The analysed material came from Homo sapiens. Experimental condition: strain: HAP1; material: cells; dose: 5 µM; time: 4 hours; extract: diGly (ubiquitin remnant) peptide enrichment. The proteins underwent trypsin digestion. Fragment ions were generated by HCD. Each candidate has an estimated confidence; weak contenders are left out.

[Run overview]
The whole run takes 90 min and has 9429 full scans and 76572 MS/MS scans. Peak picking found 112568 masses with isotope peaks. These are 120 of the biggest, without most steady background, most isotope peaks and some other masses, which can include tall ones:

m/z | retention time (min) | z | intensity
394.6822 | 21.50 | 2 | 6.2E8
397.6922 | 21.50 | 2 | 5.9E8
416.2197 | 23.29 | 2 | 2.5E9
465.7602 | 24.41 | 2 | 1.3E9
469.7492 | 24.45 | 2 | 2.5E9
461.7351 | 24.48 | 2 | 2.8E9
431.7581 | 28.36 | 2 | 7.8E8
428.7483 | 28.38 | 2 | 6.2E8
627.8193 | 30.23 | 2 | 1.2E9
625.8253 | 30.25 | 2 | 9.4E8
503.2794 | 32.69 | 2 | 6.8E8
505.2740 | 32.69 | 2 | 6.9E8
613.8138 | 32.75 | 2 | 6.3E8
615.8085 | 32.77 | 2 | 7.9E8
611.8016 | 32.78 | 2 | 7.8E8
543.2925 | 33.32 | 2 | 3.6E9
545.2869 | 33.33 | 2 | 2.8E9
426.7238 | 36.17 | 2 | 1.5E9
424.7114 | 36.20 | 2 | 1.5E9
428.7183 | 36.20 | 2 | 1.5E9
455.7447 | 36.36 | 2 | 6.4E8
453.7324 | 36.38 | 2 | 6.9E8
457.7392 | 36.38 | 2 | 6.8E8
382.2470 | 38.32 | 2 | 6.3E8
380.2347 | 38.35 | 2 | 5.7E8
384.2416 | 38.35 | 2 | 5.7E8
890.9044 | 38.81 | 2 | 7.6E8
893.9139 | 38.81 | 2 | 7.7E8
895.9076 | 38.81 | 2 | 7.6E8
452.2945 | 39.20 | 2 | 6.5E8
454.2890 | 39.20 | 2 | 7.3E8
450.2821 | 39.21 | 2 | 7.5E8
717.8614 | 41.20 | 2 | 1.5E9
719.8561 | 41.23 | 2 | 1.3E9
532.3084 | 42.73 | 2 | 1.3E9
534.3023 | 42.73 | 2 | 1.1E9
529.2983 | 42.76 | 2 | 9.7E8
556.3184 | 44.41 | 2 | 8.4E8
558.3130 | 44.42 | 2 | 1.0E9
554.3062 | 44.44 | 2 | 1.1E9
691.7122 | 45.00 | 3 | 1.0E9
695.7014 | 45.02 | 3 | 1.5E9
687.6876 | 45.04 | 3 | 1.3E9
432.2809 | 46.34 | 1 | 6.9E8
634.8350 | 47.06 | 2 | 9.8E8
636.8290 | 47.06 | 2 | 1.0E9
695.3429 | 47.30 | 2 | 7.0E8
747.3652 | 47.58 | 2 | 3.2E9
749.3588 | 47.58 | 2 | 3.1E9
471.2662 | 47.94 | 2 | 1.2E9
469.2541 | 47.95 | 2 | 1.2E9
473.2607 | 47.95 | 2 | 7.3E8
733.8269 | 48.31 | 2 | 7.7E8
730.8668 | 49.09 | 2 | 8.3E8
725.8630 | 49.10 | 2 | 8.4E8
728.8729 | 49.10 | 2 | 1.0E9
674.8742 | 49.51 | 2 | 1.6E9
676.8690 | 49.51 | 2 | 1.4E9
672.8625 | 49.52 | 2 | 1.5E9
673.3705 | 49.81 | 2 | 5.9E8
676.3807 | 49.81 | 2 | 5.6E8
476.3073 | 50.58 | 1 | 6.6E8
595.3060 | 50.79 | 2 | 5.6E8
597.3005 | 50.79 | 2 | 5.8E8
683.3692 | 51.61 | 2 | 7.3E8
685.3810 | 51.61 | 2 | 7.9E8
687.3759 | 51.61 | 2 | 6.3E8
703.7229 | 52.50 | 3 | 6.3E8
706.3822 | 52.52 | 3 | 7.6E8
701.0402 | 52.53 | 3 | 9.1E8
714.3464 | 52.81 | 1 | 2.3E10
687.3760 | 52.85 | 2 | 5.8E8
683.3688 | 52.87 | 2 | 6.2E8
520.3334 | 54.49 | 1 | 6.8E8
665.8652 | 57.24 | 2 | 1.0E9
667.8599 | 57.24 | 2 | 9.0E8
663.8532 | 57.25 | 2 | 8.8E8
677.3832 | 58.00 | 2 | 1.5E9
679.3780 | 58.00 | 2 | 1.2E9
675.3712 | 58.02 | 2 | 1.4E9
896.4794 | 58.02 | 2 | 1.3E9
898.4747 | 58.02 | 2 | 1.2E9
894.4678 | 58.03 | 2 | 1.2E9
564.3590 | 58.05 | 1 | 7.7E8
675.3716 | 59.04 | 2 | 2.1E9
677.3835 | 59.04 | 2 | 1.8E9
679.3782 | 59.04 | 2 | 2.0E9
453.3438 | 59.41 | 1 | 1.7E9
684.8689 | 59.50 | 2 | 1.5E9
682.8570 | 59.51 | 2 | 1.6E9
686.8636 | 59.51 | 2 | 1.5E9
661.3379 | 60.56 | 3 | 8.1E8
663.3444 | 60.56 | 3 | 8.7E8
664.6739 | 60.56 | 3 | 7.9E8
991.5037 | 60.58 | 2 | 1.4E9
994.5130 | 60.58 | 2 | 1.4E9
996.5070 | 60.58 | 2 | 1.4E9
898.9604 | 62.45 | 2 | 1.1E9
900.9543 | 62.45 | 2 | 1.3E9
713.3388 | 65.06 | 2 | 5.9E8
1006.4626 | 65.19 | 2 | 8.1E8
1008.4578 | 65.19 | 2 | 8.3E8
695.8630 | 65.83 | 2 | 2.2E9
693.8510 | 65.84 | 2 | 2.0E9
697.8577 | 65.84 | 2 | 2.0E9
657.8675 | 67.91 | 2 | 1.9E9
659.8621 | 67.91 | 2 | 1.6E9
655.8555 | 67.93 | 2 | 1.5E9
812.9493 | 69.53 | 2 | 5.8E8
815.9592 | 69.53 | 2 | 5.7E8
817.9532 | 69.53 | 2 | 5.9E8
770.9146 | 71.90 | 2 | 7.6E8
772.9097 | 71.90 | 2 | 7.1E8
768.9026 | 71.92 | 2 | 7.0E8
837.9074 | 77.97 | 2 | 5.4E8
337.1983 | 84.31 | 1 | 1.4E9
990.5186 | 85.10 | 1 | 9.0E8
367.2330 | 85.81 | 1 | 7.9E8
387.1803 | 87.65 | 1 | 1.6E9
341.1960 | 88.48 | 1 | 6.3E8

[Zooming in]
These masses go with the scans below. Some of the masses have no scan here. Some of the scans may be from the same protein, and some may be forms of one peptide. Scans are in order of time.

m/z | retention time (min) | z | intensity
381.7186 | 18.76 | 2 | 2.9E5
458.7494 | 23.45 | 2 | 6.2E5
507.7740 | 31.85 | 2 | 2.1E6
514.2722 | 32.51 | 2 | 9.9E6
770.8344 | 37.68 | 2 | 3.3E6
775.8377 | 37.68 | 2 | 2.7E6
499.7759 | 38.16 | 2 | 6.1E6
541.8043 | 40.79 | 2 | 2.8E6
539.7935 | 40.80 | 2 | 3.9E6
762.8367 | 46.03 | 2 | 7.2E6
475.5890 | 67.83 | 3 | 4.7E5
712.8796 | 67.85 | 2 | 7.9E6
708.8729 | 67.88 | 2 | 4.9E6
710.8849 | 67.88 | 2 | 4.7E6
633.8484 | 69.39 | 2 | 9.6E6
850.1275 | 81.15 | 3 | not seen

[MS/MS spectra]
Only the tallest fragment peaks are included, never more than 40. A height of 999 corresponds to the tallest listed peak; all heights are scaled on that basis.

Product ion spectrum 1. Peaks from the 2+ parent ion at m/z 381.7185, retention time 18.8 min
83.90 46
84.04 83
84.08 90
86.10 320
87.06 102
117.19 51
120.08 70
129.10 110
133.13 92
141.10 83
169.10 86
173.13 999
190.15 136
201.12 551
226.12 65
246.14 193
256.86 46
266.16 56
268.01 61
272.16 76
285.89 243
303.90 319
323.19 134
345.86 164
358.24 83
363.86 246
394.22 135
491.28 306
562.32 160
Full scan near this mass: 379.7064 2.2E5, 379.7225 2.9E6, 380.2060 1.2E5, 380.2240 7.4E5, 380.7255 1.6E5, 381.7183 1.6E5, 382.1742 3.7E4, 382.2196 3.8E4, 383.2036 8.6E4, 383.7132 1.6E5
Fragment assignments:
266.16	y2 +K[Label:2H(4)]D
323.19	y3 +G
394.22	y4 +A
491.28	y5 +P
246.14	y5^2+
562.32	y6 +A
201.12	b2 +SL
272.16	b3 +A
173.13	a2
141.10	int(AP-28)
169.10	int(AP)
190.15	int(GK[Label:2H(4)])
226.12	int(PAG)
358.24	int(PAGK[Label:2H(4)])
86.10	immonium L/I
Ranked matches:
1. SLAPAGK[Label:2H(4)]D (prob. 99%)

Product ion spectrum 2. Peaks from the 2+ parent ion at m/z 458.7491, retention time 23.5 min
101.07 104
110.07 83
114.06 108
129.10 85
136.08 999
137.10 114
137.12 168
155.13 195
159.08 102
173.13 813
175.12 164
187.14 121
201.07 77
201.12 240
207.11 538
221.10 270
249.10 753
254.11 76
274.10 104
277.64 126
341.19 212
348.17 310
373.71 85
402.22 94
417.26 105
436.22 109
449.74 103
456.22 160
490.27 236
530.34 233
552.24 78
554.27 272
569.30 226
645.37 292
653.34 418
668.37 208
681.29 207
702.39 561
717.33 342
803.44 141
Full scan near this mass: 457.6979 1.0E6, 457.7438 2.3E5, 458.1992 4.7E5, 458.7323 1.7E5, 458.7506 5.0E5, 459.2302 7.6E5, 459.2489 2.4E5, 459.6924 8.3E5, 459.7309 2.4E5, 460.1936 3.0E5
Fragment assignments:
175.12	y1 +R
417.26	y2 +K[GG]
530.34	y3 +L
645.37	y4 +D
702.39	y5 +G
803.44	y6 +T
402.22	y6^2+
114.06	b1 +[Acetyl]-A
254.11	b3-18
449.74	precursor-18^2+
Ranked matches:
1. [Acetyl]-ATGDLK[GG]R (prob. 99%)

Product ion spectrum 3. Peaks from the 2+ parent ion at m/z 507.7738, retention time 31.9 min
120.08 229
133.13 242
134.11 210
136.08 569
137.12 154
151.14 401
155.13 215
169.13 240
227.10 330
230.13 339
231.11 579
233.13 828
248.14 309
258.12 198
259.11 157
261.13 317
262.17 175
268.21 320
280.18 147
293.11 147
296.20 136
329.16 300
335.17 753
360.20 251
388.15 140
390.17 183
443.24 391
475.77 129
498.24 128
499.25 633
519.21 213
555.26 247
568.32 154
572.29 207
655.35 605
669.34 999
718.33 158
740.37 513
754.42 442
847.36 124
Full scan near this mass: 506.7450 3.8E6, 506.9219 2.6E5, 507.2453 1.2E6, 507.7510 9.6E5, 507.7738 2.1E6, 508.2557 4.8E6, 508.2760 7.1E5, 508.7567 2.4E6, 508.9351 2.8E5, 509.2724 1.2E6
Fragment assignments:
155.13	y1 +K[Label:13C(6)15N(2)]
268.21	y2 +I
568.32	y6
655.35	y7 +S
754.42	y8 +V
261.13	b2 +M[Oxidation]L
360.20	b3 +V
137.12	y1-18
296.20	b3-64
233.13	a2
475.77	precursor-64^2+
Ranked matches:
1. M[Oxidation]LVSGAGDIK[Label:13C(6)15N(2)] (prob. 99%)

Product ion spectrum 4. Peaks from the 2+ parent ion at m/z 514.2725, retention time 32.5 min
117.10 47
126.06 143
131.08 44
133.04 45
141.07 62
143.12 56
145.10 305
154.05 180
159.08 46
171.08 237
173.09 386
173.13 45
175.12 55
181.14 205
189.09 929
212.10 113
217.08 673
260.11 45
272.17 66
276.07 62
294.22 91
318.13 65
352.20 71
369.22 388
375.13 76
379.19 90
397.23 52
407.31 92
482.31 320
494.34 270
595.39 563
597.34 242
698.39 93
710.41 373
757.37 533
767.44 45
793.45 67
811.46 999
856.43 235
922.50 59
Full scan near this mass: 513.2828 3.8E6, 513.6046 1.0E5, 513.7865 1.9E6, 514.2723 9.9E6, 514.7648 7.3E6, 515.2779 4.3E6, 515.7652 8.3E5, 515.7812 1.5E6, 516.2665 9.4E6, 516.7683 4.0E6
Fragment assignments:
181.14	y1 +R[Label:13C(6)]
294.22	y2 +I
407.31	y3 +L
494.34	y4 +S
595.39	y5 +T
710.41	y6 +D
811.46	y7 +T
217.08	b2 +SE
318.13	b3 +T
793.45	y7-18
397.23	y7-18^2+
922.50	y8-18
189.09	a2
Ranked matches:
1. SETDTSLIR[Label:13C(6)] (prob. 99%)

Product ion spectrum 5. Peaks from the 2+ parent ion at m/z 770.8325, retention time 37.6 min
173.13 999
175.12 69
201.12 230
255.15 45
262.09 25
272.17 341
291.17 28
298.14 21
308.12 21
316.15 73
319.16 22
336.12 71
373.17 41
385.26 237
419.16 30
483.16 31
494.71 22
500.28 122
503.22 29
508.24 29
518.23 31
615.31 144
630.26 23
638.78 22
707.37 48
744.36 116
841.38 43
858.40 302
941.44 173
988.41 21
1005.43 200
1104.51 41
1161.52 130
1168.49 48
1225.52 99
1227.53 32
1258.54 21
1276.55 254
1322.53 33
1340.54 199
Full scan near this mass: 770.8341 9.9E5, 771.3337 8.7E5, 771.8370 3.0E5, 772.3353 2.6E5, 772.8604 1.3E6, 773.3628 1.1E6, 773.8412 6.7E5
Fragment assignments:
175.12	y1 +R
272.17	y2 +P
385.26	y3 +L
500.28	y4 +D
615.31	y5 +D
744.36	y6 +E
858.40	y7 +N
1005.43	y8 +M[Oxidation]
503.22	y8^2+
1168.49	y9 +Y
1225.52	y10 +G
1340.54	y11 +D
201.12	b2 +TV
316.15	b3 +D
373.17	b4 +G
255.15	y2-17
841.38	y7-17
941.44	y8-64
988.41	y8-17
494.71	y8-17^2+
1161.52	y10-64
1276.55	y11-64
1322.53	y11-18
298.14	b3-18
518.23	b5-18
173.13	a2
262.09	int(M[Oxidation]N)
336.12	int(DGY)
483.16	int(DGYM[Oxidation])
Ranked matches:
1. TVDGYM[Oxidation]NEDDLPR (prob. 99%)

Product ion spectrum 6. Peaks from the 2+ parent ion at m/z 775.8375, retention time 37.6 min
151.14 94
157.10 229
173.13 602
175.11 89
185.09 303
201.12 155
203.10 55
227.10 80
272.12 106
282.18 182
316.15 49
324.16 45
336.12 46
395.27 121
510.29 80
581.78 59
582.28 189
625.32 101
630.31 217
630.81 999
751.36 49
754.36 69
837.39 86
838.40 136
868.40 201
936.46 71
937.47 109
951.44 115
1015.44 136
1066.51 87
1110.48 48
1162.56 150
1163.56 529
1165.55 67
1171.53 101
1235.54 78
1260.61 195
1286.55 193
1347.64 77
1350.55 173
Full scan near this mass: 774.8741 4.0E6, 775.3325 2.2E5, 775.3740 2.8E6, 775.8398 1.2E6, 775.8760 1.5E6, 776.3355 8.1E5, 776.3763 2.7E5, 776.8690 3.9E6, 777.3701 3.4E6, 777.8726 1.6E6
Relative to scan 5, the neutral mass is about 10.01 Da heavier. Recurring here: scan 5's b2 and b3. Moved by the same mass: that scan's y2 to 282.18, y3 to 395.27, y4 to 510.29, y5 to 625.32, y6 to 754.36.
Fragment assignments:
282.18	y2 +PR[Label:13C(6)15N(4)]
395.27	y3 +L
510.29	y4 +D
625.32	y5 +D
754.36	y6 +E
868.40	y7 +N
1015.44	y8 +M[Oxidation]
1235.54	y10 +GY
1350.55	y11 +D
201.12	b2 +TV
316.15	b3 +D
951.44	y8-64
1171.53	y10-64
1286.55	y11-64
173.13	a2
272.12	int(VDG)
336.12	int(DGY)
Ranked matches:
1. TVDGYM[Oxidation]NEDDLPR[Label:13C(6)15N(4)] (prob. 99%)

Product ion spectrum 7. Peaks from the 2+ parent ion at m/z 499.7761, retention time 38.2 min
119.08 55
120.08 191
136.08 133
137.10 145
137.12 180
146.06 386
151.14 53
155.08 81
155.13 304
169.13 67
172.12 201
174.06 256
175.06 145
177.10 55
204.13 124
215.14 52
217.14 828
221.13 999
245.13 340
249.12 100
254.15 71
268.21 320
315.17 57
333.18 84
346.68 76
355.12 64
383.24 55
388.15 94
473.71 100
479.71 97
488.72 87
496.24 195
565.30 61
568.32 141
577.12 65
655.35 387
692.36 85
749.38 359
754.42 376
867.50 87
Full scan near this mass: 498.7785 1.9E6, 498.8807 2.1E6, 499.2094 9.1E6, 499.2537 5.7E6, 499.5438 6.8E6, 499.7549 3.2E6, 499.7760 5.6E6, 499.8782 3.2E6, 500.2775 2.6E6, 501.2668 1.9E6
Against scan 3, this peptide measures about 16.00 Da lighter. Shared peaks include that scan's y1, y2, y6, y7 and y8. Moved by the same mass: that scan's b2 to 245.13.
Fragment assignments:
155.13	y1 +K[Label:13C(6)15N(2)]
268.21	y2 +I
383.24	y3 +D
568.32	y6 +GAG
655.35	y7 +S
754.42	y8 +V
867.50	y9 +L
245.13	b2 +ML
137.12	y1-18
217.14	a2
315.17	int(VSGA)
Ranked matches:
1. MLVSGAGDIK[Label:13C(6)15N(2)] (prob. 99%)

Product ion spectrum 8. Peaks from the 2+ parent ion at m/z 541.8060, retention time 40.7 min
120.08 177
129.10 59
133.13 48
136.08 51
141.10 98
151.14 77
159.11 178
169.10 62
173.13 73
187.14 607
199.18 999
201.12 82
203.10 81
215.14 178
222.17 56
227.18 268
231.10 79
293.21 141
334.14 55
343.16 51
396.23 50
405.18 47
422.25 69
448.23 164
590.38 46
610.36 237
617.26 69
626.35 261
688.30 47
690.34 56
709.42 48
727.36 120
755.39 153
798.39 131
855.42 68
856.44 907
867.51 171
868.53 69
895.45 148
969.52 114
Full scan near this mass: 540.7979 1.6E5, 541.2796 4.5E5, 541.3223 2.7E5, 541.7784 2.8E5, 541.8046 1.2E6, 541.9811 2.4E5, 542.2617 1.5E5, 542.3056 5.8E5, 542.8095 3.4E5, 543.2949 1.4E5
Fragment assignments:
151.14	y1 +K[Label:2H(4)]
222.17	y2 +A
293.21	y3 +A
422.25	y4 +E
626.35	y6 +GF
755.39	y7 +E
856.44	y8 +T
969.52	y9 +I
227.18	b2 +II
133.13	y1-18
199.18	a2
187.14	int(IT-28)
203.10	int(TE-28)
215.14	int(IT)
231.10	int(TE)
334.14	int(EGF)
405.18	int(GFEA)
120.08	immonium F
Ranked matches:
1. IITEGFEAAK[Label:2H(4)] (prob. 99%)

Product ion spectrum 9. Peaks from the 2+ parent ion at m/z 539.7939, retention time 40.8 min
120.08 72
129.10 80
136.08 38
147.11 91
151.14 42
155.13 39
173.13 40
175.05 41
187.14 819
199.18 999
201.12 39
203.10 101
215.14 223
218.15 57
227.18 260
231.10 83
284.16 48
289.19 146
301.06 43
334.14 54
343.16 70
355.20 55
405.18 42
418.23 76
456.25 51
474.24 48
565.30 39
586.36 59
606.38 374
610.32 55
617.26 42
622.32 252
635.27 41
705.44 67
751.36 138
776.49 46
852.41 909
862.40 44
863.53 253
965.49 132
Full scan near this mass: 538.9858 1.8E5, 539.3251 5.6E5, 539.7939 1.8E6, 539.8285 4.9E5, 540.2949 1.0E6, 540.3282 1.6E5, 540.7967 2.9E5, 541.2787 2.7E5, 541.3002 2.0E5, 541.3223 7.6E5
Against scan 8, this peptide measures about 4.02 Da lighter. Shared peaks include that scan's b2. Moved by the same mass: that scan's y1 to 147.11, y2 to 218.15, y3 to 289.19, y4 to 418.23, y6 to 622.32.
Fragment assignments:
147.11	y1 +K
218.15	y2 +A
289.19	y3 +A
418.23	y4 +E
565.30	y5 +F
622.32	y6 +G
751.36	y7 +E
852.41	y8 +T
965.49	y9 +I
227.18	b2 +II
129.10	y1-18
201.12	y2-17
474.24	y9-18^2+
199.18	a2
187.14	int(IT-28)
203.10	int(TE-28)
215.14	int(IT)
231.10	int(TE)
334.14	int(EGF)
405.18	int(GFEA)
120.08	immonium F
Ranked matches:
1. IITEGFEAAK (prob. 99%)

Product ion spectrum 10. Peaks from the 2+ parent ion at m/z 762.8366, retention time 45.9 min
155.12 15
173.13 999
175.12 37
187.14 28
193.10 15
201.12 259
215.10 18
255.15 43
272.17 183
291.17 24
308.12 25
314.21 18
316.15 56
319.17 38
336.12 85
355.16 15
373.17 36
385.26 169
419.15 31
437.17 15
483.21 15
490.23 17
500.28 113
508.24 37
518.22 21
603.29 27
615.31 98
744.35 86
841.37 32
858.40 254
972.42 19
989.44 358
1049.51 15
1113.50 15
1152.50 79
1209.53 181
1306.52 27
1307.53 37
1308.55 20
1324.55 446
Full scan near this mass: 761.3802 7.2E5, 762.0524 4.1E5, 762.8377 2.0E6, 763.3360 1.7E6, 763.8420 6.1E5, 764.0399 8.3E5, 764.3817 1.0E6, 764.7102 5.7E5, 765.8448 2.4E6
Compared with scan 5, the neutral mass is about 15.99 Da lighter. Shared peaks include scan 5's b4, y1, y2, y3, y4, y5, y6 and y7. Shifted by that mass: scan 5's y8 to 989.44, y9 to 1152.50, y10 to 1209.53, y11 to 1324.55.
Fragment assignments:
175.12	y1 +R
272.17	y2 +P
385.26	y3 +L
500.28	y4 +D
615.31	y5 +D
744.35	y6 +E
858.40	y7 +N
989.44	y8 +M
1152.50	y9 +Y
1209.53	y10 +G
1324.55	y11 +D
201.12	b2 +TV
316.15	b3 +D
373.17	b4 +G
255.15	y2-17
841.37	y7-17
1307.53	y11-17
355.16	b4-18
518.22	b5-18
173.13	a2
215.10	int(VD)
336.12	int(DGY)
Ranked matches:
1. TVDGYMNEDDLPR (prob. 99%)

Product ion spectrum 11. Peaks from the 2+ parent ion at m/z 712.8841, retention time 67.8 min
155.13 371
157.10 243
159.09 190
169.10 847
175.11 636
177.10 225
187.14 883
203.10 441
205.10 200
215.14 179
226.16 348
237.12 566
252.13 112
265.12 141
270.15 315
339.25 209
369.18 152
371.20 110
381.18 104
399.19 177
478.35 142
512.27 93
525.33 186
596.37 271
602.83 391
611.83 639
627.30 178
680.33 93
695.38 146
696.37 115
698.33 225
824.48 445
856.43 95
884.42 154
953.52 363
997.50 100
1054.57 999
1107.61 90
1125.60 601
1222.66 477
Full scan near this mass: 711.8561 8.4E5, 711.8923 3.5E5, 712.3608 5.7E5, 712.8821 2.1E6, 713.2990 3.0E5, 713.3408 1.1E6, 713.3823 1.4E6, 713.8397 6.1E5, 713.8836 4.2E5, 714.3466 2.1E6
Fragment assignments:
155.13	y1 +K[Label:13C(6)15N(2)]
226.16	y2 +A
339.25	y3 +L
525.33	y4 +W
596.37	y5 +A
824.48	y7 +LD
953.52	y8 +E
1054.57	y9 +T
1125.60	y10 +A
1222.66	y11 +P
611.83	y11^2+
203.10	b2 +TT
602.83	y11-18^2+
175.11	a2
169.10	int(PA)
252.13	int(TPA-18)
270.15	int(TPA)
399.19	int(PATE)
627.30	int(PATELD)
159.09	immonium W
Ranked matches:
1. TTPATELDAWLAK[Label:13C(6)15N(2)] (prob. 99%)

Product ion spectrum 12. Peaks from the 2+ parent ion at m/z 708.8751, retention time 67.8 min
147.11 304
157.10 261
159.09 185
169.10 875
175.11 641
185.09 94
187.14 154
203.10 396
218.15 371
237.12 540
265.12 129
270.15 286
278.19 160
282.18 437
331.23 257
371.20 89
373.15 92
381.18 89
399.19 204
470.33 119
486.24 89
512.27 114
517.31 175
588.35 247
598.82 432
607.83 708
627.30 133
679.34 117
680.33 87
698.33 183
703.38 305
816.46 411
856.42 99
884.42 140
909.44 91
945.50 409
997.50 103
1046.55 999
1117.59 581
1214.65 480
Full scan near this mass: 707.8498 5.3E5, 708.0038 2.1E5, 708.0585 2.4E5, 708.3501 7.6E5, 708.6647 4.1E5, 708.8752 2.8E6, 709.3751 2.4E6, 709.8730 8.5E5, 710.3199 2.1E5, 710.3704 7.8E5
Relative to scan 11, the neutral mass is about 8.02 Da lighter. Shared peaks include that scan's b2. Shifted by that mass: scan 11's y1 to 147.11, y2 to 218.15, y3 to 331.23, y4 to 517.31, y5 to 588.35.
Fragment assignments:
147.11	y1 +K
218.15	y2 +A
331.23	y3 +L
517.31	y4 +W
588.35	y5 +A
703.38	y6 +D
816.46	y7 +L
945.50	y8 +E
1046.55	y9 +T
1117.59	y10 +A
1214.65	y11 +P
607.83	y11^2+
203.10	b2 +TT
598.82	y11-18^2+
185.09	b2-18
175.11	a2
169.10	int(PA)
270.15	int(TPA)
399.19	int(PATE)
486.24	int(LDAW)
627.30	int(PATELD)
159.09	immonium W
Ranked matches:
1. TTPATELDAWLAK (prob. 99%)

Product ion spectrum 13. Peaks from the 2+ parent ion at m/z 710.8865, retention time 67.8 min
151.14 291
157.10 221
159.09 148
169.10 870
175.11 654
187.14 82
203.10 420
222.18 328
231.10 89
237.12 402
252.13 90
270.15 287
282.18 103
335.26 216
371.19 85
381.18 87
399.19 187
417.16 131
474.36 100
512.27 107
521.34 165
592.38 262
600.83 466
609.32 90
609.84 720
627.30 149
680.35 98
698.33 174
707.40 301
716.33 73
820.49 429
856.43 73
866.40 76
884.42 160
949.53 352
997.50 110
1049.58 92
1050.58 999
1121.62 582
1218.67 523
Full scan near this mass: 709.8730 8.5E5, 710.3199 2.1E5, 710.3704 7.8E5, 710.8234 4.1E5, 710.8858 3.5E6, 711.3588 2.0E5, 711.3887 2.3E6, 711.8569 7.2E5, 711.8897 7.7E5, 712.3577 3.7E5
Compared with scan 12, the neutral mass is about 4.02 Da heavier. The peaks in common include that scan's b2. Shifted by that mass: that scan's y1 to 151.14, y2 to 222.18, y3 to 335.26, y4 to 521.34, y5 to 592.38.
Fragment assignments:
151.14	y1 +K[Label:2H(4)]
222.18	y2 +A
335.26	y3 +L
521.34	y4 +W
592.38	y5 +A
707.40	y6 +D
820.49	y7 +L
949.53	y8 +E
1050.58	y9 +T
1121.62	y10 +A
1218.67	y11 +P
609.84	y11^2+
203.10	b2 +TT
371.19	b4 +PA
600.83	y11-18^2+
175.11	a2
169.10	int(PA)
231.10	int(TE)
252.13	int(TPA-18)
270.15	int(TPA)
399.19	int(PATE)
512.27	int(PATEL)
627.30	int(PATELD)
159.09	immonium W
Ranked matches:
1. TTPATELDAWLAK[Label:2H(4)] (prob. 99%)

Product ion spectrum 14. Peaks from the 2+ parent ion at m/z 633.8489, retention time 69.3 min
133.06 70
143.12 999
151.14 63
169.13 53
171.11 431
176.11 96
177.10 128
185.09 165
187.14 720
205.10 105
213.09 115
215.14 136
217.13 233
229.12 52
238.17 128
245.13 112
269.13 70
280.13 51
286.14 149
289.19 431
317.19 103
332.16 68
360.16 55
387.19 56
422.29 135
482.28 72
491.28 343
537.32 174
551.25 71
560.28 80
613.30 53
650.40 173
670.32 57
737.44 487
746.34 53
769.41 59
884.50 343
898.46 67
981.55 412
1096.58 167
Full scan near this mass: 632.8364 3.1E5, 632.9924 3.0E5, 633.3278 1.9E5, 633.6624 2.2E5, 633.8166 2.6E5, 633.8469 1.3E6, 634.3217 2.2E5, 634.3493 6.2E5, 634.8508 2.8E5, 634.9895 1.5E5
Fragment assignments:
151.14	y1 +K[Label:2H(4)]
238.17	y2 +S
422.29	y4 +AL
537.32	y5 +D
650.40	y6 +L
737.44	y7 +S
884.50	y8 +F
981.55	y9 +P
491.28	y9^2+
1096.58	y10 +D
171.11	b2 +GI
286.14	b3 +D
482.28	y9-18^2+
143.12	a2
185.09	int(DP-28)
213.09	int(DP)
217.13	int(PF-28)
229.12	int(ID)
245.13	int(PF)
332.16	int(PFS)
360.16	int(DPF)
387.19	int(SLDA)
560.28	int(PFSLD)
Ranked matches:
1. GIDPFSLDALSK[Label:2H(4)] (prob. 99%)

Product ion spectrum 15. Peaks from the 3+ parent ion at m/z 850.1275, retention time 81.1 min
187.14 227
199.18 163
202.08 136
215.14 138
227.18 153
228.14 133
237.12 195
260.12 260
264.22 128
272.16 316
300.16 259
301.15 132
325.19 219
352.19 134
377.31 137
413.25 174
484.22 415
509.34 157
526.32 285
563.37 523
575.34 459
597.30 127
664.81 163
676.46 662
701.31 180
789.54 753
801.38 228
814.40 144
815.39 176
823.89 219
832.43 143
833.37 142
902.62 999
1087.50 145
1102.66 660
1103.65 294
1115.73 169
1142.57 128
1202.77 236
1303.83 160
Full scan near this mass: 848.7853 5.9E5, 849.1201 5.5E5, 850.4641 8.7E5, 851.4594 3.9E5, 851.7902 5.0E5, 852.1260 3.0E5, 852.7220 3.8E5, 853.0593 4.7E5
Fragment assignments:
264.22	y2 +LK[Label:2H(4)]
377.31	y3 +L
563.37	y5 +GE
676.46	y6 +I
789.54	y7 +I
902.62	y8 +L
1115.73	y10 +NV
1202.77	y11 +S
1303.83	y12 +T
272.16	b3 +VAT
701.31	b7
814.40	b8 +I
1087.50	b11 +TGD
325.19	b4-18
187.14	int(IT-28)
199.18	int(LI-28)
202.08	int(SN)
215.14	int(IT)
227.18	int(LI)
260.12	int(GTT)
300.16	int(IGE)
301.15	int(TAQ)
Ranked matches:
1. VATAQDDITGDGTTSNVLIIGELLK[Label:2H(4)] (prob. 99%)

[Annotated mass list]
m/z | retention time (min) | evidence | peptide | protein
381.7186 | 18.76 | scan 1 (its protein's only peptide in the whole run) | SLAPAGK[Label:2H(4)]D | PYCR1 (rests on one peptide)
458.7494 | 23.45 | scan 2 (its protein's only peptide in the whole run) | [Acetyl]-ATGDLK[GG]R | CEP44 (rests on one peptide)
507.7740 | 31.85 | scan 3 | M[Oxidation]LVSGAGDIK[Label:13C(6)15N(2)] | CCT6A (or a close relative)
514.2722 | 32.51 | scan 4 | SETDTSLIR[Label:13C(6)] | CCT6A
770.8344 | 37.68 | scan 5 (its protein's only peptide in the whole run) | TVDGYM[Oxidation]NEDDLPR | CDCA7 (rests on one peptide)
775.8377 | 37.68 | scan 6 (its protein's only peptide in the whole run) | TVDGYM[Oxidation]NEDDLPR[Label:13C(6)15N(4)] | CDCA7 (rests on one peptide)
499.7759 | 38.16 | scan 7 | MLVSGAGDIK[Label:13C(6)15N(2)] | CCT6A (or a close relative)
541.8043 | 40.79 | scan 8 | IITEGFEAAK[Label:2H(4)] | CCT6A
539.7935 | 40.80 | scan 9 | IITEGFEAAK | CCT6A
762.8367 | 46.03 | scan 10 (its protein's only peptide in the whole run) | TVDGYMNEDDLPR | CDCA7 (rests on one peptide)
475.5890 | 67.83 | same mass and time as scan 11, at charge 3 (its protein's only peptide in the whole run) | TTPATELDAWLAK[Label:13C(6)15N(2)] | C11orf68 (rests on one peptide)
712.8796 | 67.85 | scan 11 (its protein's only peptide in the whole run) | TTPATELDAWLAK[Label:13C(6)15N(2)] | C11orf68 (rests on one peptide)
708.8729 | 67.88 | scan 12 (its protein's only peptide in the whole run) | TTPATELDAWLAK | C11orf68 (rests on one peptide)
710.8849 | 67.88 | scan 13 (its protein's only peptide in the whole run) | TTPATELDAWLAK[Label:2H(4)] | C11orf68 (rests on one peptide)
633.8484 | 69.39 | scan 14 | GIDPFSLDALSK[Label:2H(4)] | CCT6A
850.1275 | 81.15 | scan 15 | VATAQDDITGDGTTSNVLIIGELLK[Label:2H(4)] | CCT6A

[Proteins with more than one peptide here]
- Scans 3, 4, 7, 8, 9, 14 and 15: 5 peptides of T-complex protein 1 subunit zeta (CCT6A, P40227). These scans cover residues 46-55, 80-104, 118-127, 200-208 and 296-307 of its 531 residues. 1 of the peptides could also come from a close relative.